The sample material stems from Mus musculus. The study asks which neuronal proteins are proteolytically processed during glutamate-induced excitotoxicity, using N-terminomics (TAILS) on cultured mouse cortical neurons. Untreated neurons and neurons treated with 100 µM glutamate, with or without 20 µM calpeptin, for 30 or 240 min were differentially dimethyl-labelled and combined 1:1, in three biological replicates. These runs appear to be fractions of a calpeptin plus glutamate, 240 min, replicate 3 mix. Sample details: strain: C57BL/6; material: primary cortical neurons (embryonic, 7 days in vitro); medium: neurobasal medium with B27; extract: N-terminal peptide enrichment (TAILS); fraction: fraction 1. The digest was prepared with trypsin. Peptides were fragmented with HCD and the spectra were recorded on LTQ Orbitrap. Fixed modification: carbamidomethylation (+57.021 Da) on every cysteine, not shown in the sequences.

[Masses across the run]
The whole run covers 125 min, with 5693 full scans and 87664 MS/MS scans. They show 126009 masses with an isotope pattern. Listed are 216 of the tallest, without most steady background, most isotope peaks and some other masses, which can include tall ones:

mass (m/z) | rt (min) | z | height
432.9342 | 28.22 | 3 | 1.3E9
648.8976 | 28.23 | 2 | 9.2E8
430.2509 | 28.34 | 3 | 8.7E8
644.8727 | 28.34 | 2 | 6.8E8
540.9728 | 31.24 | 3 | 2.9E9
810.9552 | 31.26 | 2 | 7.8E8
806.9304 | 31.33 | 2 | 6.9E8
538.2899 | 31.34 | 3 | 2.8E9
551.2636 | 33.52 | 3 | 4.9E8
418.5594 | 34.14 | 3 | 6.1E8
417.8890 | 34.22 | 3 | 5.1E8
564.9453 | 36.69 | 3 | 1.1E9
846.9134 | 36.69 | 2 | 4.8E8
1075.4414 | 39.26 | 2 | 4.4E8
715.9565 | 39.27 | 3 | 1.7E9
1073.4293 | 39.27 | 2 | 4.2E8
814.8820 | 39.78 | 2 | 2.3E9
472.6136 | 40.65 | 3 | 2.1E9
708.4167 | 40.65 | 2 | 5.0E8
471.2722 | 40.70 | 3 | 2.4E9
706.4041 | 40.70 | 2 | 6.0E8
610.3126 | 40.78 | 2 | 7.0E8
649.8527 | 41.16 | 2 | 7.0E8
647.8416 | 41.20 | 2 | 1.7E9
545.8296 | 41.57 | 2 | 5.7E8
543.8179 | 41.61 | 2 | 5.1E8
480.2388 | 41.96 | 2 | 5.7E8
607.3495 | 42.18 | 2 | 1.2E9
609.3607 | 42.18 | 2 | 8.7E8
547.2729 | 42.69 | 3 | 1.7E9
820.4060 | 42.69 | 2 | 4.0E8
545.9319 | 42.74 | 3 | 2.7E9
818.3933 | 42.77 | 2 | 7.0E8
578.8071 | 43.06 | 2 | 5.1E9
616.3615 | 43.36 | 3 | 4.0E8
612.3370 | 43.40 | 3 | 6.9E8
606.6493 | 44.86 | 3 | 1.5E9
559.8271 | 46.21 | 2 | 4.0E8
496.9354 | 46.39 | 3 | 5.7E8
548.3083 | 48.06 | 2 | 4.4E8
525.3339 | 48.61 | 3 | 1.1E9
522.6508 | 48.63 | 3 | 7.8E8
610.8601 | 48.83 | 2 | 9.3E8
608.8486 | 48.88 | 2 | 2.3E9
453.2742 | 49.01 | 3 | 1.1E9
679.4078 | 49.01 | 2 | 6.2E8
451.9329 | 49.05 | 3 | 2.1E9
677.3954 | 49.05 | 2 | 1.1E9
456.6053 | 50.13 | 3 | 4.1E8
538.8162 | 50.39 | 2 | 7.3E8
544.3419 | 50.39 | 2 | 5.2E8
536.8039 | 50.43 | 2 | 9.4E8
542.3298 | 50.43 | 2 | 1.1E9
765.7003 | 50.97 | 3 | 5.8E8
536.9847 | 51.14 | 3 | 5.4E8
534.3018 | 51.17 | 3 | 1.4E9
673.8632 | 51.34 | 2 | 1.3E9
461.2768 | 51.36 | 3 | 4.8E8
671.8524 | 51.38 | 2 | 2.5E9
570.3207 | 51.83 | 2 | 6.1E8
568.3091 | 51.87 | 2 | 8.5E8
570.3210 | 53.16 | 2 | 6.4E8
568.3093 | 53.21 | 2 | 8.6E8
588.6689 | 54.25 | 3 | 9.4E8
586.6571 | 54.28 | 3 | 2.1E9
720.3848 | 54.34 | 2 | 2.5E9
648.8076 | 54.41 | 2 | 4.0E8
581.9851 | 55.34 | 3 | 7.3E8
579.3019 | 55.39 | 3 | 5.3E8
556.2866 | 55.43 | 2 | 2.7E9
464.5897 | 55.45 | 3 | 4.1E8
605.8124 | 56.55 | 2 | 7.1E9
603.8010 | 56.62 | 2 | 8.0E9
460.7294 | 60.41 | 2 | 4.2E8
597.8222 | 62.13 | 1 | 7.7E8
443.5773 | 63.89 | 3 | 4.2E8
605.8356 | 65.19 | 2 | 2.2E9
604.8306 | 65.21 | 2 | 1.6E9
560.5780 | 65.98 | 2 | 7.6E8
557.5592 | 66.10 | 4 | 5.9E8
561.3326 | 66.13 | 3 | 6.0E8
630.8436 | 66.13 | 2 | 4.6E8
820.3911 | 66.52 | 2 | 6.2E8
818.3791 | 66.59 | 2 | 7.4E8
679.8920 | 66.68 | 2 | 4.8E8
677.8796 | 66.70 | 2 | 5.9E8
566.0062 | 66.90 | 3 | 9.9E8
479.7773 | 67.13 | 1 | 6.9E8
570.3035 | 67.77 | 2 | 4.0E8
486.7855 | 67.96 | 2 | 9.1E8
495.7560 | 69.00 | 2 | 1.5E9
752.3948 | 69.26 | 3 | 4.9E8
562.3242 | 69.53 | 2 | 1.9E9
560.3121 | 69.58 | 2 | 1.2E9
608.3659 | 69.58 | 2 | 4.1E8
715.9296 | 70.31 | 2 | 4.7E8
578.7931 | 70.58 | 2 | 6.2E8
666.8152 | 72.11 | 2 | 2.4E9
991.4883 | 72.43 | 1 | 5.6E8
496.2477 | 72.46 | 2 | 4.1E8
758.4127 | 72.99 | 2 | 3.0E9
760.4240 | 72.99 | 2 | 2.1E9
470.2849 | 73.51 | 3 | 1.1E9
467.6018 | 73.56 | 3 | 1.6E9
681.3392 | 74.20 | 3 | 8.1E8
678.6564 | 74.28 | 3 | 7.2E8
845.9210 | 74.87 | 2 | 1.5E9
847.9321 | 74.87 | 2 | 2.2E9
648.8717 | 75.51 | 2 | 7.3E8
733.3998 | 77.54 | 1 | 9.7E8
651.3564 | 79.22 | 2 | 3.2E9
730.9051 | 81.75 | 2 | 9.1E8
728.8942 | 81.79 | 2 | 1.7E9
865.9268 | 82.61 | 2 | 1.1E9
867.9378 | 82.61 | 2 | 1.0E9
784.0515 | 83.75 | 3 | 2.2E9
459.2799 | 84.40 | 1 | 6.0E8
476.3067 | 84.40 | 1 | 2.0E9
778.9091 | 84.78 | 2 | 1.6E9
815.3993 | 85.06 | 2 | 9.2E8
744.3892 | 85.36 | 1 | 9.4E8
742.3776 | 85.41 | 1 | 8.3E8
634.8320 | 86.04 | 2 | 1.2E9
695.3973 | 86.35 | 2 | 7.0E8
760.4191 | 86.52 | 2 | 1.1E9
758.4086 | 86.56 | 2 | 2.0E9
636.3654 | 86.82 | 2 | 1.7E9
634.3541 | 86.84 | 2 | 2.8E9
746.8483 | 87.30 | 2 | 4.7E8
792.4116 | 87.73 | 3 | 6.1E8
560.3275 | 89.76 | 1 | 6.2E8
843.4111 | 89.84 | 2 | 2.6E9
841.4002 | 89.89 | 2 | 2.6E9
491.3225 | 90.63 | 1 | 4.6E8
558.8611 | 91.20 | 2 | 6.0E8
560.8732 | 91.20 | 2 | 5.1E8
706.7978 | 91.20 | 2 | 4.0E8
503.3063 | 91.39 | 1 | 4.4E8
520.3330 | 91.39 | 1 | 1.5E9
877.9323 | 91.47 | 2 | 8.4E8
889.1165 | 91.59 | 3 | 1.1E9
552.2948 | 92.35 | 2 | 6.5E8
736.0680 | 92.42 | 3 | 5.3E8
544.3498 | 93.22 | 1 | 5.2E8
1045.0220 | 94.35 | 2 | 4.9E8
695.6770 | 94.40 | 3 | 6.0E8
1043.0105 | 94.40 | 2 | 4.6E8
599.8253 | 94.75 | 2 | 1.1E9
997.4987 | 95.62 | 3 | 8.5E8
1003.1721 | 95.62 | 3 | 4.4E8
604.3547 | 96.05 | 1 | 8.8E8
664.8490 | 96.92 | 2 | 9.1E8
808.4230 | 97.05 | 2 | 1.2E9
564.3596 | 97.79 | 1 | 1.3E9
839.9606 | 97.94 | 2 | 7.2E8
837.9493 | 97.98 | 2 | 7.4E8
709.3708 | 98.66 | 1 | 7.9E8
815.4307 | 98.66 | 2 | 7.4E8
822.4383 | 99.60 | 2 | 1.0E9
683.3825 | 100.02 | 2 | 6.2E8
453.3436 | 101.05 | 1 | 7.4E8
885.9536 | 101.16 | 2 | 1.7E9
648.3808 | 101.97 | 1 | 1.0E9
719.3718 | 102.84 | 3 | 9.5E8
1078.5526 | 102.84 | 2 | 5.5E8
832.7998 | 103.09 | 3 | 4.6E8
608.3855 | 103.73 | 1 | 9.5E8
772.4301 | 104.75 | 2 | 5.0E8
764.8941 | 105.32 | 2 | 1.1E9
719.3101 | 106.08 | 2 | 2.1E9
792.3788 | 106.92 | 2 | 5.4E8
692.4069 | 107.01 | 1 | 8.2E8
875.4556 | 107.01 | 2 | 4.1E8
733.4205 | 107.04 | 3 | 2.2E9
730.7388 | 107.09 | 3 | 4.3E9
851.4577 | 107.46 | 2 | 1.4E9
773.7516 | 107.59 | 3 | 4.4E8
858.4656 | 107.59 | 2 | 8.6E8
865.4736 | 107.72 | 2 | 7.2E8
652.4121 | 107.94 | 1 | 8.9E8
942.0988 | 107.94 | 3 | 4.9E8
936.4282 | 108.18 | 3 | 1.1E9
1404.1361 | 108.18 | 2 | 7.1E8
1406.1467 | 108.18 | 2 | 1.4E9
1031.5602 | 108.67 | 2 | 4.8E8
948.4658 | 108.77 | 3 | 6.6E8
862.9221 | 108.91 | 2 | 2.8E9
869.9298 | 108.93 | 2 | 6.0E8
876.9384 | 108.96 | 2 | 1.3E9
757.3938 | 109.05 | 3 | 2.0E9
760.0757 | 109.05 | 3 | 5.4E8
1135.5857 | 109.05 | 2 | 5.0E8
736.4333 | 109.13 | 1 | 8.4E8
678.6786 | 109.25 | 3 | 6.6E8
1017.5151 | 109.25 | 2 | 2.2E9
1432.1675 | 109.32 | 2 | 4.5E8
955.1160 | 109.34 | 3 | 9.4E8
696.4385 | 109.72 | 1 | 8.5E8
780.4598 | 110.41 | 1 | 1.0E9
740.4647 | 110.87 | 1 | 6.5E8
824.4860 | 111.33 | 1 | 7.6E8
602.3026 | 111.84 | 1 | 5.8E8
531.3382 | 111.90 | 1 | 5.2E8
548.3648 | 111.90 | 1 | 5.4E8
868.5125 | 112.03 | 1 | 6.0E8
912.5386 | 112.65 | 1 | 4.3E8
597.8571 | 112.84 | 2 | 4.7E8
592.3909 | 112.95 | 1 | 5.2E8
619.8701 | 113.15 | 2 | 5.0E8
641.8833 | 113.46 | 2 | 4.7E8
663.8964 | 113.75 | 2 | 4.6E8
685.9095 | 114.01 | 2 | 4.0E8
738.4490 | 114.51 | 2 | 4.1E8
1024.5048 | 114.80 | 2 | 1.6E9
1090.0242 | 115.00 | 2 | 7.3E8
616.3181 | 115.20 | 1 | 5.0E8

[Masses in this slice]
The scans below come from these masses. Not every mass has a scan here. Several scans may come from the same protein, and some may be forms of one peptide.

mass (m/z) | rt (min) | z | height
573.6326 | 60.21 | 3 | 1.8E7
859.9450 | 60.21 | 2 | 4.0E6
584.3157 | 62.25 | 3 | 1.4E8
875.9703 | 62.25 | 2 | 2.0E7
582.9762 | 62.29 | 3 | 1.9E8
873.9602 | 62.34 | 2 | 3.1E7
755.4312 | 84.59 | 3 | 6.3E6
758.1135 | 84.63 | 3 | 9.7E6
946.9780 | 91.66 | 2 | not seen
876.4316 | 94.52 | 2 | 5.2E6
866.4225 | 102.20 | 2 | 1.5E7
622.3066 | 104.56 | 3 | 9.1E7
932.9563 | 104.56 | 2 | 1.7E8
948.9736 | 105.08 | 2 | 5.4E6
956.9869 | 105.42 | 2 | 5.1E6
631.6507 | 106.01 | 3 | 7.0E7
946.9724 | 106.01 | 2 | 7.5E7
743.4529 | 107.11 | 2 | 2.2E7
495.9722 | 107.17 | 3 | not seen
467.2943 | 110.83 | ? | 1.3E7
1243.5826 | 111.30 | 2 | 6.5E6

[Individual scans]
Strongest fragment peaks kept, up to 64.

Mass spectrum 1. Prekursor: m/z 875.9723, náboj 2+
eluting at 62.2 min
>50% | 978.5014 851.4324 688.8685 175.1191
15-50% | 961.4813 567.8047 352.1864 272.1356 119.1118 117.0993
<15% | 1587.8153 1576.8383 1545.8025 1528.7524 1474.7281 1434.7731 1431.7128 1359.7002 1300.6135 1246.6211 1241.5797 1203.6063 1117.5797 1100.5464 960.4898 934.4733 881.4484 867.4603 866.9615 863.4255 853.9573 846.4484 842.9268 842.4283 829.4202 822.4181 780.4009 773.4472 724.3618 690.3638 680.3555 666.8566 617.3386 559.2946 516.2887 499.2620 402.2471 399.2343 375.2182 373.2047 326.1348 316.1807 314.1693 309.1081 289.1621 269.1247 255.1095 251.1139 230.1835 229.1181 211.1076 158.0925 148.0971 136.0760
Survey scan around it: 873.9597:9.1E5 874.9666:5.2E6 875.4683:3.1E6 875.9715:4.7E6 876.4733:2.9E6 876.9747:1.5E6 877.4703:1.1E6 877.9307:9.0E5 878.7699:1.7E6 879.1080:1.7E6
Best hit: [Dimethyl:2H(4)]-NLDIERPTYTNLNR [90%]
Source protein: Tubulin alpha-1A chain (Tuba1a, P68369) (or a close relative)
Fragment annotation: 119.1118 -> a1, 136.0760 -> imm Y, 158.0925 -> y1-17, 175.1191 -> y1, 229.1181 -> internal-LD, 272.1356 -> y2-17, 289.1621 -> y2, 375.2182 -> b3, 399.2343 -> internal-IER, 402.2471 -> y3, 499.2620 -> y4-17, 516.2887 -> y4, 559.2946 -> b9-17(2+), 567.8047 -> b9(2+), 617.3386 -> b5, 680.3555 -> y11-17(2+), 688.8685 -> y11(2+), 773.4472 -> b6, 780.4009 -> y6, 866.9615 -> parent-18(2+), 867.4603 -> parent-17(2+), 881.4484 -> y7, 960.4898 -> y8-18, 961.4813 -> y8-17, 978.5014 -> y8, 1117.5797 -> b9-17, 1246.6211 -> y10-17, 1359.7002 -> y11-17, 1474.7281 -> y12-17, 1576.8383 -> b13, 1587.8153 -> y13-17

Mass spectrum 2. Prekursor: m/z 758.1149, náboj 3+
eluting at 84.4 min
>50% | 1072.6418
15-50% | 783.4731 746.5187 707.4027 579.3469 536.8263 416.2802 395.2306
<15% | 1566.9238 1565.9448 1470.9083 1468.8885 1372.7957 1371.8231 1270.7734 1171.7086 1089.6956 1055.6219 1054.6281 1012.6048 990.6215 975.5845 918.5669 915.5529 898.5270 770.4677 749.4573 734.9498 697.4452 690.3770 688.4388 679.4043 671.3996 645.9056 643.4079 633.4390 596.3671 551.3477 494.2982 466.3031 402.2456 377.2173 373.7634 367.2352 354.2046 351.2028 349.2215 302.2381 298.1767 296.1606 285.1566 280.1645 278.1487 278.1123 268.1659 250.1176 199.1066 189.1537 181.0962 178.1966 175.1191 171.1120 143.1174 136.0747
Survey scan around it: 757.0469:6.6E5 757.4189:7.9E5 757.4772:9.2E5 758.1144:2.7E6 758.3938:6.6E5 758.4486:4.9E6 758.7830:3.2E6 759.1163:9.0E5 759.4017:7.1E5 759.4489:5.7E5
Best hit: [Dimethyl:2H(4)]-VGINYQPPTVVPGGDLAK[Dimethyl:2H(4)]VQR [90%]
Source protein: Tubulin alpha-1A chain (Tuba1a, P68369) (or a close relative)
Fragment annotation: 136.0747 -> imm Y, 143.1174 -> internal-GI-28, 171.1120 -> internal-GI, 175.1191 -> y1, 181.0962 -> internal-PT-18, 189.1537 -> b2, 199.1066 -> internal-PT, 250.1176 -> internal-NY-28, 278.1123 -> internal-NY, 278.1487 -> internal-PPT-18, 280.1645 -> internal-PTV-18, 285.1566 -> internal-GIN, 296.1606 -> internal-PPT, 298.1767 -> internal-PTV, 302.2381 -> b3, 373.7634 -> y6(2+), 395.2306 -> internal-PPTV, 402.2456 -> y3, 416.2802 -> b4, 494.2982 -> internal-PPTVV, 536.8263 -> y10(2+), 551.3477 -> a5, 579.3469 -> b5, 633.4390 -> y5, 679.4043 -> a6, 690.3770 -> b6-17, 707.4027 -> b6, 734.9498 -> y14(2+), 746.5187 -> y6, 783.4731 -> y15(2+), 918.5669 -> y8, 975.5845 -> y9, 1054.6281 -> y10-18, 1055.6219 -> y10-17, 1072.6418 -> y10, 1171.7086 -> y11, 1270.7734 -> y12, 1371.8231 -> y13, 1468.8885 -> y14, 1565.9448 -> y15

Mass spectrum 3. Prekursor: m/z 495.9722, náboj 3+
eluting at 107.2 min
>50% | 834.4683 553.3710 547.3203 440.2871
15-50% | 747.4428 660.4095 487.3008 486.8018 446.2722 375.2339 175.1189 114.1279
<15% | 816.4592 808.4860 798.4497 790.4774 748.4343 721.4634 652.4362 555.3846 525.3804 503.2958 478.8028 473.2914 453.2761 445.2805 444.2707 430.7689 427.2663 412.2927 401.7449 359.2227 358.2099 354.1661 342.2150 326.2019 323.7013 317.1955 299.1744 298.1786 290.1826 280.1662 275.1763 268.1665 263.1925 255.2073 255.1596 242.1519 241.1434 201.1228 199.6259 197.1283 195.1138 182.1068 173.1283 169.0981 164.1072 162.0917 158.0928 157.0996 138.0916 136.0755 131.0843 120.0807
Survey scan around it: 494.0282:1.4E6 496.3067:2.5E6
Best hit: [Dimethyl]-LIGQIVSSITASLR [90%]
Source protein: Tubulin alpha-1A chain (Tuba1a, P68369) (or a close relative)
Fragment annotation: 114.1279 -> a1, 158.0928 -> y1-17, 173.1283 -> internal-SI-28, 175.1189 -> y1, 201.1228 -> internal-SI, 242.1519 -> internal-QI, 255.2073 -> b2, 358.2099 -> y3-17, 375.2339 -> y3, 412.2927 -> a4, 440.2871 -> b4, 446.2722 -> y4, 547.3203 -> y5, 553.3710 -> b5, 652.4362 -> b6, 660.4095 -> y6, 721.4634 -> b7-18, 747.4428 -> y7, 808.4860 -> b8-18, 816.4592 -> y8-18, 834.4683 -> y8

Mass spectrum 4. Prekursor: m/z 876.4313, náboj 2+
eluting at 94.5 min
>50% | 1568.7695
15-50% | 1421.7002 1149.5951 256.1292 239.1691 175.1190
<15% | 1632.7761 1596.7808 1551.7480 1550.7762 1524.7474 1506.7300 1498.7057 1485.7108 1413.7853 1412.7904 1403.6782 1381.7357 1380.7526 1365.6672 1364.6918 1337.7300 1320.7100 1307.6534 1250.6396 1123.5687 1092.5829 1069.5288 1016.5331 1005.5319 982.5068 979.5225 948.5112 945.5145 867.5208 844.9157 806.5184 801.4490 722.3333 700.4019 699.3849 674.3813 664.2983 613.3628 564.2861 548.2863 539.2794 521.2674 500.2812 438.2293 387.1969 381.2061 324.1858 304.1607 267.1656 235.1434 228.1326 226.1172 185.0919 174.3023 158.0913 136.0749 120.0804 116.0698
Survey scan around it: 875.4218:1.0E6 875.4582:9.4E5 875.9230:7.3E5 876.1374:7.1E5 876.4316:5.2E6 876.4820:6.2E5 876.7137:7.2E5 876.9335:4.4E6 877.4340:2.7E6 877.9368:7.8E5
Best hit: [Dimethyl:2H(4)]-SFGGGTGSGFTSLLM[Oxidation]ER [90%]
Source protein: Tubulin alpha-1A chain (Tuba1a, P68369) (or a close relative)
Fragment annotation: 120.0804 -> imm F, 158.0913 -> y1-17, 175.1190 -> y1, 239.1691 -> a2, 267.1656 -> b2, 304.1607 -> y2, 324.1858 -> b3, 381.2061 -> b4, 387.1969 -> y3-64, 438.2293 -> b5, 500.2812 -> y4-64, 521.2674 -> b6-18, 539.2794 -> b6, 564.2861 -> y4, 700.4019 -> y6-64, 722.3333 -> b9-18, 801.4490 -> y7-64, 948.5112 -> y8-64, 1005.5319 -> y9-64, 1069.5288 -> y9, 1149.5951 -> y11-64, 1250.6396 -> y12-64, 1307.6534 -> y13-64, 1364.6918 -> y14-64, 1421.7002 -> y15-64, 1485.7108 -> y15, 1568.7695 -> y16-64, 1632.7761 -> y16

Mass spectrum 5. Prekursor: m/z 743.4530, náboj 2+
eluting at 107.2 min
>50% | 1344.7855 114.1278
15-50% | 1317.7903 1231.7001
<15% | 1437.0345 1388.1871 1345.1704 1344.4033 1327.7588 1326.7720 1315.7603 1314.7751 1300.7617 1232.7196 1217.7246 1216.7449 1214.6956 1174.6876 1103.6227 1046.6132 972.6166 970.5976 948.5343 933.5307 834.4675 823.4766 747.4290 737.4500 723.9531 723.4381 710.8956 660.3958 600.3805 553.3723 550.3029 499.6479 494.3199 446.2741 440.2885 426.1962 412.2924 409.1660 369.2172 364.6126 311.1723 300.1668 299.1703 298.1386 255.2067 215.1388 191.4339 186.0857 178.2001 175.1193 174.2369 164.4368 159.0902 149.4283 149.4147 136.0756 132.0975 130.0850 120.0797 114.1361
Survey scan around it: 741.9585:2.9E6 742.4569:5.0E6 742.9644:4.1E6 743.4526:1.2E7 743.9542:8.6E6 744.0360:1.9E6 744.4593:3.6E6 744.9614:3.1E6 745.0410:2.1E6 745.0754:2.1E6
Same neutral mass as scan 3, in a different charge state and at about the same time. Shared peaks include scan 3's b2, b4, b5, y1, y4, y6, y7 and y8.
Best hit: [Dimethyl]-LIGQIVSSITASLR [90%]
Source protein: Tubulin alpha-1A chain (Tuba1a, P68369) (or a close relative)
Fragment annotation: 114.1278 -> a1, 175.1193 -> y1, 186.0857 -> internal-GQ, 215.1388 -> internal-IT, 255.2067 -> b2, 299.1703 -> internal-IGQ, 412.2924 -> a4, 440.2885 -> b4, 446.2741 -> y4, 553.3723 -> b5, 660.3958 -> y6, 747.4290 -> y7, 834.4675 -> y8, 933.5307 -> y9, 1046.6132 -> y10, 1174.6876 -> y11, 1214.6956 -> y12-17, 1231.7001 -> y12, 1326.7720 -> y13-18, 1327.7588 -> y13-17, 1344.7855 -> y13

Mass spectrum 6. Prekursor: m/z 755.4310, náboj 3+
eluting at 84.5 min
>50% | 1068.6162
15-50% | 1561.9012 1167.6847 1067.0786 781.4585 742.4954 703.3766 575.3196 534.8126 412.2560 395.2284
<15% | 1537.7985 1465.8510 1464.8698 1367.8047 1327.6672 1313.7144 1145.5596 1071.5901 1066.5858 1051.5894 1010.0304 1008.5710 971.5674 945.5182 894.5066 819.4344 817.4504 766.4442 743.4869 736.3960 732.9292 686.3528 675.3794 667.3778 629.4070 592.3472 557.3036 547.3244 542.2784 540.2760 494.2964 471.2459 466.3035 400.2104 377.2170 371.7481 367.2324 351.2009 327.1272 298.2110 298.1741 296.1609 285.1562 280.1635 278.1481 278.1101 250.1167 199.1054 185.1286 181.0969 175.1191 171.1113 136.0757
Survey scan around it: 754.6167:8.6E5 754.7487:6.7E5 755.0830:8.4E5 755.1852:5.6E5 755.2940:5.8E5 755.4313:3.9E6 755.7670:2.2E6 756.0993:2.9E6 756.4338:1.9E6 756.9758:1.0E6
Best hit: [Dimethyl]-VGINYQPPTVVPGGDLAK[Dimethyl]VQR [90%]
Source protein: Tubulin alpha-1A chain (Tuba1a, P68369) (or a close relative)
Fragment annotation: 136.0757 -> imm Y, 171.1113 -> internal-GI, 175.1191 -> y1, 185.1286 -> b2, 278.1481 -> internal-PPT-18, 280.1635 -> internal-PTV-18, 285.1562 -> internal-GIN, 296.1609 -> internal-PPT, 298.1741 -> internal-PTV, 298.2110 -> b3, 371.7481 -> y6(2+), 395.2284 -> b4-17, 412.2560 -> b4, 494.2964 -> internal-PPTVV, 534.8126 -> y10(2+), 547.3244 -> a5, 557.3036 -> b5-18, 575.3196 -> b5, 629.4070 -> y5, 675.3794 -> a6, 686.3528 -> b6-17, 703.3766 -> b6, 732.9292 -> y14(2+), 742.4954 -> y6, 781.4585 -> y15(2+), 971.5674 -> y9, 1051.5894 -> y10-17, 1068.6162 -> y10, 1167.6847 -> y11, 1367.8047 -> y13, 1464.8698 -> y14, 1561.9012 -> y15

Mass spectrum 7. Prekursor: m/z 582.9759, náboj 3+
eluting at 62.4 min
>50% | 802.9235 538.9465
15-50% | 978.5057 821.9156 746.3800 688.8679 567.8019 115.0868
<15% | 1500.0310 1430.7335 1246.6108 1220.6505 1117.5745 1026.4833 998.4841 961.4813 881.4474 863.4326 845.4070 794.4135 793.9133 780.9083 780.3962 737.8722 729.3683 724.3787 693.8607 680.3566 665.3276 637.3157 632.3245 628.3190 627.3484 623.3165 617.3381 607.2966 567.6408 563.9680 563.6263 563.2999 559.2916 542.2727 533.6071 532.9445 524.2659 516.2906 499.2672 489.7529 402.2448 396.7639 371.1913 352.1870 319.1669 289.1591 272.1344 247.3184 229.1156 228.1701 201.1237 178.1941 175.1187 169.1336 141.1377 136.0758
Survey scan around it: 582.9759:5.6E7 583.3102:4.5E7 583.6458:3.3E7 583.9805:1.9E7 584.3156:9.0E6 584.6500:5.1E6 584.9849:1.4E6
Against scan 1, this peptide measures about 4.02 Da lighter. Shared peaks include that scan's y1, y2, y3, y4, y6, y7, y8 and y11(2+). Shifted by that mass: that scan's b3 to 371.1913.
Best hit: [Dimethyl]-NLDIERPTYTNLNR [90%]
Source protein: Tubulin alpha-1A chain (Tuba1a, P68369) (or a close relative)
Fragment annotation: 115.0868 -> a1, 136.0758 -> imm Y, 175.1187 -> y1, 201.1237 -> internal-LD-28, 228.1701 -> a2, 229.1156 -> internal-LD, 272.1344 -> y2-17, 289.1591 -> y2, 371.1913 -> b3, 402.2448 -> y3, 489.7529 -> y8(2+), 499.2672 -> y4-17, 516.2906 -> y4, 559.2916 -> y9-17(2+), 567.8019 -> y9(2+), 617.3381 -> y5, 623.3165 -> y10-18(2+), 632.3245 -> y10(2+), 680.3566 -> y11-17(2+), 688.8679 -> y11(2+), 737.8722 -> y12-17(2+), 746.3800 -> y12(2+), 780.3962 -> y6, 793.9133 -> y13-18(2+), 794.4135 -> y13-17(2+), 802.9235 -> y13(2+), 863.4326 -> y7-18, 881.4474 -> y7, 961.4813 -> y8-17, 978.5057 -> y8, 1117.5745 -> y9-17, 1246.6108 -> y10-17

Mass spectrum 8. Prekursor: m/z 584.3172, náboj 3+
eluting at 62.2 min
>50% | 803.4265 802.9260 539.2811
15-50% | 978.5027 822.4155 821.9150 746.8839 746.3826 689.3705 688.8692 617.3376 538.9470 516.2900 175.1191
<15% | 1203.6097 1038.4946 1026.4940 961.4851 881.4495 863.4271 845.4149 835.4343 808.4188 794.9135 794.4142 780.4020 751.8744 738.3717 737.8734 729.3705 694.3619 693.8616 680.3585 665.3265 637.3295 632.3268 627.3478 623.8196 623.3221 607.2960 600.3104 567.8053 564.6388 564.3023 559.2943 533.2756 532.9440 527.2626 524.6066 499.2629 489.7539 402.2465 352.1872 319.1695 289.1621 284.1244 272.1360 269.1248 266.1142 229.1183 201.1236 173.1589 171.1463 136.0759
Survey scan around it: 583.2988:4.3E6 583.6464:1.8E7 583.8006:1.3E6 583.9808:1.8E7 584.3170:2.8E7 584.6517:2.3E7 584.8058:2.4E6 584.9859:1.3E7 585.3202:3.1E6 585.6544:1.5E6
Same neutral mass as scan 1, in a different charge state and at about the same time. Shared peaks include scan 1's y1, y2, y3, y4, y6, y7, y8 and y11(2+).
Best hit: [Dimethyl:2H(4)]-NLDIERPTYTNLNR [90%]
Source protein: Tubulin alpha-1A chain (Tuba1a, P68369) (or a close relative)
Fragment annotation: 136.0759 -> imm Y, 175.1191 -> y1, 201.1236 -> internal-LD-28, 229.1183 -> internal-LD, 272.1360 -> y2-17, 289.1621 -> y2, 402.2465 -> y3, 489.7539 -> y8(2+), 499.2629 -> y4-17, 516.2900 -> y4, 559.2943 -> b9-17(2+), 567.8053 -> b9(2+), 623.3221 -> y10-18(2+), 623.8196 -> y10-17(2+), 632.3268 -> y10(2+), 680.3585 -> y11-17(2+), 688.8692 -> y11(2+), 689.3705 -> y11(2+) M+1, 737.8734 -> y12-17(2+), 738.3717 -> y12-17(2+) M+1, 746.3826 -> y12(2+), 746.8839 -> y12(2+) M+1, 780.4020 -> y6, 794.4142 -> y13-17(2+), 794.9135 -> y13-17(2+) M+1, 802.9260 -> y13(2+), 803.4265 -> y13(2+) M+1, 881.4495 -> y7, 978.5027 -> y8

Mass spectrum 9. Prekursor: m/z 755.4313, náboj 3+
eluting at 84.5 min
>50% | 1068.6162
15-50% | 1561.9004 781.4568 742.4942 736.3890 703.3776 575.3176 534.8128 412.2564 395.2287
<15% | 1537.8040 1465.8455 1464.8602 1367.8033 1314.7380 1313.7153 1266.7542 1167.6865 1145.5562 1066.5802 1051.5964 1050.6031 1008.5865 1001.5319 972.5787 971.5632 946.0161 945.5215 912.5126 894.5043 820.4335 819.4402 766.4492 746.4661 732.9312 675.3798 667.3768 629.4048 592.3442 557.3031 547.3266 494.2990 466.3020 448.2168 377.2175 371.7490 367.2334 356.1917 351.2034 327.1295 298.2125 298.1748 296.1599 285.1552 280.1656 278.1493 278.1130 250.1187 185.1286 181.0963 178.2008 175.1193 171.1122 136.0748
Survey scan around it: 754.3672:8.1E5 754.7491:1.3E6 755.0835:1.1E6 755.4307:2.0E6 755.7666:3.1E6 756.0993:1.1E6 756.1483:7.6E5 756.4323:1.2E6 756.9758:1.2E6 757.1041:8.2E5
The same precursor as scan 6 and at about the same time. The peaks in common include scan 6's y10, y10(2+), y11, y13, y14, y14(2+), y15 and y15(2+).
Best hit: [Dimethyl]-VGINYQPPTVVPGGDLAK[Dimethyl]VQR [90%]
Source protein: Tubulin alpha-1A chain (Tuba1a, P68369) (or a close relative)
Fragment annotation: 136.0748 -> imm Y, 171.1122 -> internal-GI, 175.1193 -> y1, 185.1286 -> b2, 250.1187 -> internal-NY-28, 278.1130 -> internal-NY, 278.1493 -> internal-PPT-18, 280.1656 -> internal-PTV-18, 285.1552 -> internal-GIN, 296.1599 -> internal-PPT, 298.1748 -> internal-PTV, 298.2125 -> b3, 327.1295 -> internal-PGGD, 371.7490 -> y6(2+), 395.2287 -> b4-17, 412.2564 -> b4, 448.2168 -> internal-GINY, 494.2990 -> internal-PPTVV, 534.8128 -> y10(2+), 547.3266 -> a5, 557.3031 -> b5-18, 575.3176 -> b5, 629.4048 -> y5, 675.3798 -> a6, 703.3776 -> b6, 732.9312 -> y14(2+), 742.4942 -> y6, 781.4568 -> y15(2+), 971.5632 -> y9, 1050.6031 -> y10-18, 1051.5964 -> y10-17, 1068.6162 -> y10, 1167.6865 -> y11, 1266.7542 -> y12, 1367.8033 -> y13, 1464.8602 -> y14, 1561.9004 -> y15

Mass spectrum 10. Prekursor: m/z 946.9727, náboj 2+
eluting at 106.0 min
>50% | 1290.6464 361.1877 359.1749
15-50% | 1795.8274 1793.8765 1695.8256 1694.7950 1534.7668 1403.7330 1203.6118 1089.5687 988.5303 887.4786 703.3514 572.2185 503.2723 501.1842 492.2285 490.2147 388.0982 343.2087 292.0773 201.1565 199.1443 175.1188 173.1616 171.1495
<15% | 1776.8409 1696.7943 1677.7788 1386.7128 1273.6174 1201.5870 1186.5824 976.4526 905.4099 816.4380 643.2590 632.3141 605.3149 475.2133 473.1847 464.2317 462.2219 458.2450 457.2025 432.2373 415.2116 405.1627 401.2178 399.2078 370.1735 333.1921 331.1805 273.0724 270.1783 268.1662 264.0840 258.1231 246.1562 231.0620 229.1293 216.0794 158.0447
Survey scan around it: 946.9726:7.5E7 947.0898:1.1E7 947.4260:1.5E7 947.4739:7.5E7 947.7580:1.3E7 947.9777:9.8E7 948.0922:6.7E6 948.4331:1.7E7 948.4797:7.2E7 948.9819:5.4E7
Best hit: [Dimethyl]-AVCMLSNTTAIAEAWAR [90%]
Source protein: Tubulin alpha-1A chain (Tuba1a, P68369) (or a close relative)
Fragment annotation: 171.1495 -> a2, 175.1188 -> y1, 199.1443 -> b2, 229.1293 -> y2-17, 246.1562 -> y2, 258.1231 -> internal-AW, 264.0840 -> internal-CM-28, 292.0773 -> internal-CM, 331.1805 -> a3, 359.1749 -> b3, 405.1627 -> internal-CML, 415.2116 -> y3-17, 432.2373 -> y3, 462.2219 -> a4, 490.2147 -> b4, 503.2723 -> y4, 632.3141 -> y5, 703.3514 -> y6, 816.4380 -> y7, 887.4786 -> y8, 988.5303 -> y9, 1089.5687 -> y10, 1186.5824 -> y11-17, 1203.6118 -> y11, 1273.6174 -> y12-17, 1290.6464 -> y12, 1386.7128 -> y13-17, 1403.7330 -> y13, 1534.7668 -> y14, 1677.7788 -> y15-17, 1694.7950 -> y15, 1776.8409 -> y16-17, 1793.8765 -> y16

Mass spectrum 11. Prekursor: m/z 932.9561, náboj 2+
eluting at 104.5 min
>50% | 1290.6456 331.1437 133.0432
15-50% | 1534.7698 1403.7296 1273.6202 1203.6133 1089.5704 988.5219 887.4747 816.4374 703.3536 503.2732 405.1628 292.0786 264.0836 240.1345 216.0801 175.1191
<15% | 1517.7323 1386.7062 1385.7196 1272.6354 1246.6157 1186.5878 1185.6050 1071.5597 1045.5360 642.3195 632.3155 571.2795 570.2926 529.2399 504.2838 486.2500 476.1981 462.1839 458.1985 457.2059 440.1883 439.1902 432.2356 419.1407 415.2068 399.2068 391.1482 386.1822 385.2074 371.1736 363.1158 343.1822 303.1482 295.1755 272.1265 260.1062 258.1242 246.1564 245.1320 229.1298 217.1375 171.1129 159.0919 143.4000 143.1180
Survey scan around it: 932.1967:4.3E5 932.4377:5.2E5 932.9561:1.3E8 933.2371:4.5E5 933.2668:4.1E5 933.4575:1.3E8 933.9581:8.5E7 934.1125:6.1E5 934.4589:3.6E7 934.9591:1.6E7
Relative to scan 10, this peptide measures about 28.03 Da lighter. Recurring here: scan 10's y7, y8, y9, y10, y11, y12, y13 and y14. Shifted by that mass: scan 10's b2 to 171.1129, b3 to 331.1437, b4 to 462.1839.
Best hit: AVCMLSNTTAIAEAWAR [99%]
Source protein: Tubulin alpha-1A chain (Tuba1a, P68369) (or a close relative)
Fragment annotation: 133.0432 -> imm C(cam), 143.1180 -> a2, 159.0919 -> imm W, 171.1129 -> b2, 175.1191 -> y1, 217.1375 -> internal-ML-28, 229.1298 -> y2-17, 245.1320 -> internal-ML, 246.1564 -> y2, 258.1242 -> internal-AW, 260.1062 -> internal-VC, 264.0836 -> internal-CM-28, 272.1265 -> internal-AEA, 292.0786 -> internal-CM, 303.1482 -> a3, 331.1437 -> b3, 385.2074 -> internal-AIAE, 391.1482 -> internal-VCM, 405.1628 -> internal-CML, 415.2068 -> y3-17, 432.2356 -> y3, 462.1839 -> b4, 486.2500 -> y4-17, 503.2732 -> y4, 632.3155 -> y5, 703.3536 -> y6, 816.4374 -> y7, 887.4747 -> y8, 988.5219 -> y9, 1071.5597 -> y10-18, 1089.5704 -> y10, 1185.6050 -> y11-18, 1186.5878 -> y11-17, 1203.6133 -> y11, 1272.6354 -> y12-18, 1273.6202 -> y12-17, 1290.6456 -> y12, 1385.7196 -> y13-18, 1386.7062 -> y13-17, 1403.7296 -> y13, 1517.7323 -> y14-17, 1534.7698 -> y14

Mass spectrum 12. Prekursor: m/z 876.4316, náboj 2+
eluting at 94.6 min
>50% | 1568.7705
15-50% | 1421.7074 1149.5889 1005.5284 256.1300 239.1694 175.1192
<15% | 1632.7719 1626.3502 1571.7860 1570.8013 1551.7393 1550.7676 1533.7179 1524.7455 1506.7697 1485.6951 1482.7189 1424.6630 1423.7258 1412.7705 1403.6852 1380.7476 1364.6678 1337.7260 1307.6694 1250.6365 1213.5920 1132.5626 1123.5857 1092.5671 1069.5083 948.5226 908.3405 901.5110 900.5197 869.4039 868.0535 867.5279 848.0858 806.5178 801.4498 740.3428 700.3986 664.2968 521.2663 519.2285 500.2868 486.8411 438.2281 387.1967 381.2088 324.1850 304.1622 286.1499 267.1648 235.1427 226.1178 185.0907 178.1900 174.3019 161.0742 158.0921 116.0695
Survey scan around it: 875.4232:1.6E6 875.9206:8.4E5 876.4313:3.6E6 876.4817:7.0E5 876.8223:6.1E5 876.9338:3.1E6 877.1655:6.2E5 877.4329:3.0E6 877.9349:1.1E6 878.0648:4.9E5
Same precursor as scan 4 and at about the same time. The peaks in common include that scan's b2, b3, b4, b5, y1, y2, y15 and y16.
Best hit: [Dimethyl:2H(4)]-SFGGGTGSGFTSLLM[Oxidation]ER [90%]
Source protein: Tubulin alpha-1A chain (Tuba1a, P68369) (or a close relative)
Fragment annotation: 158.0921 -> y1-17, 175.1192 -> y1, 239.1694 -> a2, 267.1648 -> b2, 286.1499 -> y2-18, 304.1622 -> y2, 324.1850 -> b3, 381.2088 -> b4, 387.1967 -> y3-64, 438.2281 -> b5, 500.2868 -> y4-64, 521.2663 -> b6-18, 700.3986 -> y6-64, 740.3428 -> b9, 801.4498 -> y7-64, 869.4039 -> b10-18, 948.5226 -> y8-64, 1092.5671 -> y10-64, 1149.5889 -> y11-64, 1213.5920 -> y11, 1250.6365 -> y12-64, 1307.6694 -> y13-64, 1421.7074 -> y15-64, 1485.6951 -> y15, 1568.7705 -> y16-64, 1632.7719 -> y16

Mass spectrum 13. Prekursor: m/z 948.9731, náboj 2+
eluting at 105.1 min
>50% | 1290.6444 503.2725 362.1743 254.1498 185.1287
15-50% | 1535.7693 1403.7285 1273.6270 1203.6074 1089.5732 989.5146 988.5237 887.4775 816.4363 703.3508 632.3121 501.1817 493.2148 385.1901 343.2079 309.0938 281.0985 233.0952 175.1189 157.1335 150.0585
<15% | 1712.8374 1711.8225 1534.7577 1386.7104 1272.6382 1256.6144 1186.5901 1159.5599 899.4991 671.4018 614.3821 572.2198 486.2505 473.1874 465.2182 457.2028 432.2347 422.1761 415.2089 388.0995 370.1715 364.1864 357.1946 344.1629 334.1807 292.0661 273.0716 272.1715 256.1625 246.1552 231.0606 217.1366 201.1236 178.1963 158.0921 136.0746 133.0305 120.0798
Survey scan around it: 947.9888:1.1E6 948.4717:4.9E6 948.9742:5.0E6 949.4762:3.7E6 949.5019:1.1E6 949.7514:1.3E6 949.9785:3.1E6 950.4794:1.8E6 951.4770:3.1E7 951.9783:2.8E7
Compared with scan 11, this peptide measures about 32.03 Da heavier. Shared peaks include that scan's y7, y8, y9, y10, y11, y12, y13 and y14.
Best hit: [Dimethyl:2H(4)]-AVCMLSNTTAIAEAWAR [90%]
Source protein: Tubulin alpha-1A chain (Tuba1a, P68369) (or a close relative)
Fragment annotation: 157.1335 -> internal-AI-28, 158.0921 -> y1-17, 175.1189 -> y1, 185.1287 -> internal-AI, 201.1236 -> internal-LS, 246.1552 -> y2, 415.2089 -> y3-17, 432.2347 -> y3, 486.2505 -> y4-17, 503.2725 -> y4, 632.3121 -> y5, 703.3508 -> y6, 816.4363 -> y7, 887.4775 -> y8, 988.5237 -> y9, 1089.5732 -> y10, 1186.5901 -> y11-17, 1203.6074 -> y11, 1272.6382 -> y12-18, 1273.6270 -> y12-17, 1290.6444 -> y12, 1386.7104 -> y13-17, 1403.7285 -> y13, 1534.7577 -> y14, 1535.7693 -> y14 M+1

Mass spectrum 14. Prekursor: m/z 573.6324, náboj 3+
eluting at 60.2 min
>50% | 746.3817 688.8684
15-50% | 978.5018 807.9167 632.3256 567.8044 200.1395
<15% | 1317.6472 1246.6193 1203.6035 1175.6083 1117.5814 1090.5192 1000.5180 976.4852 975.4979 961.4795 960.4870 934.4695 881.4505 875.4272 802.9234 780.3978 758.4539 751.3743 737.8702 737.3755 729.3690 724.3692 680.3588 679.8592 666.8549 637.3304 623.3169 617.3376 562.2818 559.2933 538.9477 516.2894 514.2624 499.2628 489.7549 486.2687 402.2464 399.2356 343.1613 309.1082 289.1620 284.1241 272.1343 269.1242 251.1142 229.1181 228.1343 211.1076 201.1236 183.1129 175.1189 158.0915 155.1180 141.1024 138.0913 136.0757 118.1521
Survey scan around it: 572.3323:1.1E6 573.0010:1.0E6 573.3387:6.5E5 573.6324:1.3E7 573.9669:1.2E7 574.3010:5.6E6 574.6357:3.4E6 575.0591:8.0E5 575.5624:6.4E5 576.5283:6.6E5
Against scan 7, the neutral mass is about 28.03 Da lighter. The peaks in common include that scan's y7, y8, y8(2+), y9(2+), y10(2+), y11(2+), y12(2+) and y13(2+). Moved by the same mass: that scan's b3 to 343.1613.
Best hit: NLDIERPTYTNLNR [99%]
Source protein: Tubulin alpha-1A chain (Tuba1a, P68369) (or a close relative)
Fragment annotation: 136.0757 -> imm Y, 158.0915 -> y1-17, 175.1189 -> y1, 200.1395 -> a2, 201.1236 -> internal-LD-28, 211.1076 -> b2-17, 228.1343 -> b2, 229.1181 -> internal-LD, 272.1343 -> y2-17, 289.1620 -> y2, 343.1613 -> b3, 399.2356 -> internal-IER, 402.2464 -> y3, 489.7549 -> y8(2+), 499.2628 -> y4-17, 514.2624 -> internal-DIER, 516.2894 -> y4, 559.2933 -> y9-17(2+), 567.8044 -> y9(2+), 617.3376 -> y5, 623.3169 -> y10-18(2+), 632.3256 -> y10(2+), 679.8592 -> y11-18(2+), 680.3588 -> y11-17(2+), 688.8684 -> y11(2+), 724.3692 -> b6-17, 737.3755 -> y12-18(2+), 737.8702 -> y12-17(2+), 746.3817 -> y12(2+), 780.3978 -> y6, 802.9234 -> y13(2+), 881.4505 -> y7, 960.4870 -> y8-18, 961.4795 -> y8-17, 978.5018 -> y8, 1117.5814 -> y9-17, 1175.6083 -> a10, 1203.6035 -> b10, 1246.6193 -> y10-17, 1317.6472 -> b11

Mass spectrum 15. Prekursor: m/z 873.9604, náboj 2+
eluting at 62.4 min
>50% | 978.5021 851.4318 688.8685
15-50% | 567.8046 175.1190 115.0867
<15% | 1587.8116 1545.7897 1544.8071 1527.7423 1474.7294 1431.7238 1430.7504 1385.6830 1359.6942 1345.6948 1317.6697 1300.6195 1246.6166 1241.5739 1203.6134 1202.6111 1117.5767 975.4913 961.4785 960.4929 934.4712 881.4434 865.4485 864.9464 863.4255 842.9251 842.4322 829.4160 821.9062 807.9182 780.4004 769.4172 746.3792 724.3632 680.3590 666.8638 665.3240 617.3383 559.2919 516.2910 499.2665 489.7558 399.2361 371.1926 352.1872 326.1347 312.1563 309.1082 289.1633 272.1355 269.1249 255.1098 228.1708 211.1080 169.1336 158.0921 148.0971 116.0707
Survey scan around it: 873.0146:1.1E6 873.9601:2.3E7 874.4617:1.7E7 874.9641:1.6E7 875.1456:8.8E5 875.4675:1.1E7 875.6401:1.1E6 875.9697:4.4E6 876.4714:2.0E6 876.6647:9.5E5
Same neutral mass as scan 7, in a different charge state and at about the same time. Recurring here: scan 7's y5, y6, y7, y8, y8(2+), y9(2+), y11(2+) and y12(2+).
Best hit: [Dimethyl]-NLDIERPTYTNLNR [90%]
Source protein: Tubulin alpha-1A chain (Tuba1a, P68369) (or a close relative)
Fragment annotation: 115.0867 -> a1, 158.0921 -> y1-17, 175.1190 -> y1, 228.1708 -> a2, 272.1355 -> y2-17, 289.1633 -> y2, 371.1926 -> b3, 399.2361 -> internal-IER, 489.7558 -> y8(2+), 499.2665 -> y4-17, 516.2910 -> y4, 559.2919 -> y9-17(2+), 567.8046 -> y9(2+), 617.3383 -> y5, 680.3590 -> y11-17(2+), 688.8685 -> y11(2+), 746.3792 -> y12(2+), 769.4172 -> b6, 780.4004 -> y6, 863.4255 -> y7-18, 864.9464 -> parent-18(2+), 865.4485 -> parent-17(2+), 881.4434 -> y7, 960.4929 -> y8-18, 961.4785 -> y8-17, 978.5021 -> y8, 1117.5767 -> y9-17, 1246.6166 -> y10-17, 1345.6948 -> b11, 1359.6942 -> y11-17, 1474.7294 -> y12-17, 1587.8116 -> y13-17

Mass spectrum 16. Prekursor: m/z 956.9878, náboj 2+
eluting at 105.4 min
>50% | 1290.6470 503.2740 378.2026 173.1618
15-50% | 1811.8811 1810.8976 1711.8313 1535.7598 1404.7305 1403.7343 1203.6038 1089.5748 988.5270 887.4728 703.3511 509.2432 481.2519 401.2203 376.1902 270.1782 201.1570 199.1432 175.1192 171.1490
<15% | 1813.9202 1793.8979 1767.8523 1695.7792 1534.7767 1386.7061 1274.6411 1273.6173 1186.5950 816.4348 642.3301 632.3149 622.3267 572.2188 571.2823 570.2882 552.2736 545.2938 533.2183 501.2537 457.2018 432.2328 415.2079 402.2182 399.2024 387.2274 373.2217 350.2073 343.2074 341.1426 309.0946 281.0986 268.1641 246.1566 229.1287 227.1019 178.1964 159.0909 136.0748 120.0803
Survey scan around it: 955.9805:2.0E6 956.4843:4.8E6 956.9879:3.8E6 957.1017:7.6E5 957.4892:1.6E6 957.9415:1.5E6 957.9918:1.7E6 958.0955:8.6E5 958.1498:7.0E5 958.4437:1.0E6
Compared with scan 13, this peptide measures about 16.03 Da heavier. Recurring here: that scan's y6, y7, y8, y9, y10, y11, y12 and y13.
Best hit: [Dimethyl:2H(4)]-AVCM[Oxidation]LSNTTAIAEAWAR [90%]
Source protein: Tubulin alpha-1A chain (Tuba1a, P68369) (or a close relative)
Fragment annotation: 159.0909 -> imm W, 175.1192 -> y1, 229.1287 -> y2-17, 246.1566 -> y2, 387.2274 -> internal-TTAI, 415.2079 -> y3-17, 432.2328 -> y3, 503.2740 -> y4, 545.2938 -> y10(2+), 632.3149 -> y5, 703.3511 -> y6, 816.4348 -> y7, 887.4728 -> y8, 988.5270 -> y9, 1089.5748 -> y10, 1186.5950 -> y11-17, 1203.6038 -> y11, 1273.6173 -> y12-17, 1290.6470 -> y12, 1386.7061 -> y13-17, 1403.7343 -> y13, 1404.7305 -> y13 M+1

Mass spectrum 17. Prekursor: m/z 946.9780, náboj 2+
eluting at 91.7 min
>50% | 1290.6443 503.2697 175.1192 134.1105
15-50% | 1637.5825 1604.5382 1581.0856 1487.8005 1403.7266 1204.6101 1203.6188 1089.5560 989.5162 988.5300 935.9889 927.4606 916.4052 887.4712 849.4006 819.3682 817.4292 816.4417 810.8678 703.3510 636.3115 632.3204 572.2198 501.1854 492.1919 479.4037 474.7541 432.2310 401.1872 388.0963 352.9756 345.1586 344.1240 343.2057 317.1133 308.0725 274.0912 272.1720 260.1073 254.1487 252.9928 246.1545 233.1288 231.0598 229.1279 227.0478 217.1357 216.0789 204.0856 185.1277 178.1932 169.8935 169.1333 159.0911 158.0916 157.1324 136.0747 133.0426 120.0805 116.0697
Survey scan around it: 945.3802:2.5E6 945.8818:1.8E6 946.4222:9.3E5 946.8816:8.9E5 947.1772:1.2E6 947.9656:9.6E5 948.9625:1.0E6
The same precursor as scan 10, but 14 min earlier. Recurring here: scan 10's y6, y7, y8, y9, y10, y11, y12 and y13.
Best hit: [Dimethyl]-AVCMLSNTTAIAEAWAR [90%]
Source protein: Tubulin alpha-1A chain (Tuba1a, P68369) (or a close relative)
Fragment annotation: 133.0426 -> imm C(cam), 158.0916 -> y1-17, 159.0911 -> imm W, 175.1192 -> y1, 229.1279 -> y2-17, 246.1545 -> y2, 432.2310 -> y3, 492.1919 -> internal-CMLS, 503.2697 -> y4, 632.3204 -> y5, 703.3510 -> y6, 816.4417 -> y7, 887.4712 -> y8, 988.5300 -> y9, 1089.5560 -> y10, 1203.6188 -> y11, 1290.6443 -> y12, 1403.7266 -> y13

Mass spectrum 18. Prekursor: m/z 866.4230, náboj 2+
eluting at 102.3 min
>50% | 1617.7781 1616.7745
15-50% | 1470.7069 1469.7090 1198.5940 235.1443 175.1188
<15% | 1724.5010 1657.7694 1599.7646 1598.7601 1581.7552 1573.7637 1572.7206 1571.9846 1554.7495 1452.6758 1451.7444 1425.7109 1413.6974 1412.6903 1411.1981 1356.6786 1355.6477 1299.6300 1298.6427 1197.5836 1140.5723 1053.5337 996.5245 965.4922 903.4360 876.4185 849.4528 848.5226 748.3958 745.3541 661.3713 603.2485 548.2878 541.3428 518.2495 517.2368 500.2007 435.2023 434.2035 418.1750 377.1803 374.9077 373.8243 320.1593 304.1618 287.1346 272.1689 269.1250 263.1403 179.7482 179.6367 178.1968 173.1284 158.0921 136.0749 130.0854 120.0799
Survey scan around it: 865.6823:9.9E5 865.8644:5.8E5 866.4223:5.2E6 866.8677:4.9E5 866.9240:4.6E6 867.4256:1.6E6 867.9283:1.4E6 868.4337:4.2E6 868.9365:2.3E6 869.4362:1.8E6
Best hit: [Dimethyl]-SFGGGTGSGFTSLLMER [90%]
Source protein: Tubulin alpha-1A chain (Tuba1a, P68369) (or a close relative)
Fragment annotation: 120.0799 -> imm F, 158.0921 -> y1-17, 175.1188 -> y1, 235.1443 -> a2, 263.1403 -> b2, 287.1346 -> y2-17, 304.1618 -> y2, 320.1593 -> b3, 377.1803 -> b4, 418.1750 -> y3-17, 434.2035 -> b5, 435.2023 -> y3, 517.2368 -> b6-18, 548.2878 -> y4, 661.3713 -> y5, 748.3958 -> y6, 849.4528 -> y7, 996.5245 -> y8, 1053.5337 -> y9, 1140.5723 -> y10, 1197.5836 -> y11, 1198.5940 -> y11 M+1, 1298.6427 -> y12, 1355.6477 -> y13, 1412.6903 -> y14, 1452.6758 -> y15-17, 1469.7090 -> y15, 1470.7069 -> y15 M+1, 1598.7601 -> y16-18, 1599.7646 -> y16-17, 1616.7745 -> y16, 1617.7781 -> y16 M+1

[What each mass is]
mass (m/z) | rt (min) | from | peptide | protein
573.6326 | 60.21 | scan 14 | NLDIERPTYTNLNR | Tuba1a (or a close relative)
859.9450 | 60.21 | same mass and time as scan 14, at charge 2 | NLDIERPTYTNLNR | Tuba1a (or a close relative)
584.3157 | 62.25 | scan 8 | [Dimethyl:2H(4)]-NLDIERPTYTNLNR | Tuba1a (or a close relative)
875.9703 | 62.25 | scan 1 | [Dimethyl:2H(4)]-NLDIERPTYTNLNR | Tuba1a (or a close relative)
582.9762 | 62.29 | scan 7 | [Dimethyl]-NLDIERPTYTNLNR | Tuba1a (or a close relative)
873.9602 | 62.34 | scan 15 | [Dimethyl]-NLDIERPTYTNLNR | Tuba1a (or a close relative)
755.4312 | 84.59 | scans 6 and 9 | [Dimethyl]-VGINYQPPTVVPGGDLAK[Dimethyl]VQR | Tuba1a (or a close relative)
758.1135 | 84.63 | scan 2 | [Dimethyl:2H(4)]-VGINYQPPTVVPGGDLAK[Dimethyl:2H(4)]VQR | Tuba1a (or a close relative)
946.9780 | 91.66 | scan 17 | [Dimethyl]-AVCMLSNTTAIAEAWAR | Tuba1a (or a close relative)
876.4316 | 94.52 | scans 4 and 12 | [Dimethyl:2H(4)]-SFGGGTGSGFTSLLM[Oxidation]ER | Tuba1a (or a close relative)
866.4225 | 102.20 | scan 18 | [Dimethyl]-SFGGGTGSGFTSLLMER | Tuba1a (or a close relative)
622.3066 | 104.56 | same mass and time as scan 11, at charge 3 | AVCMLSNTTAIAEAWAR | Tuba1a (or a close relative)
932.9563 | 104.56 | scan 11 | AVCMLSNTTAIAEAWAR | Tuba1a (or a close relative)
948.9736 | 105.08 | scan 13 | [Dimethyl:2H(4)]-AVCMLSNTTAIAEAWAR | Tuba1a (or a close relative)
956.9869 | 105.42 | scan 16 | [Dimethyl:2H(4)]-AVCM[Oxidation]LSNTTAIAEAWAR | Tuba1a (or a close relative)
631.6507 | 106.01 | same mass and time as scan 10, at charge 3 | [Dimethyl]-AVCMLSNTTAIAEAWAR | Tuba1a (or a close relative)
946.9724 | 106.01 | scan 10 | [Dimethyl]-AVCMLSNTTAIAEAWAR | Tuba1a (or a close relative)
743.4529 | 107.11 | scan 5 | [Dimethyl]-LIGQIVSSITASLR | Tuba1a (or a close relative)
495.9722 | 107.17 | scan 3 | [Dimethyl]-LIGQIVSSITASLR | Tuba1a (or a close relative)
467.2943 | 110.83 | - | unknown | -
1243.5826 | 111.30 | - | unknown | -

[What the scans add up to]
- Scans 1, 2, 3, 4, 5, 6, 7, 8, 9, 10, 11, 12, 13, 14, 15, 16, 17 and 18: 5 peptides of Tubulin alpha-1A chain (Tuba1a, P68369). These scans cover residues 140-156, 216-243 and 353-390 of its 451 residues. Each could also come from a close relative.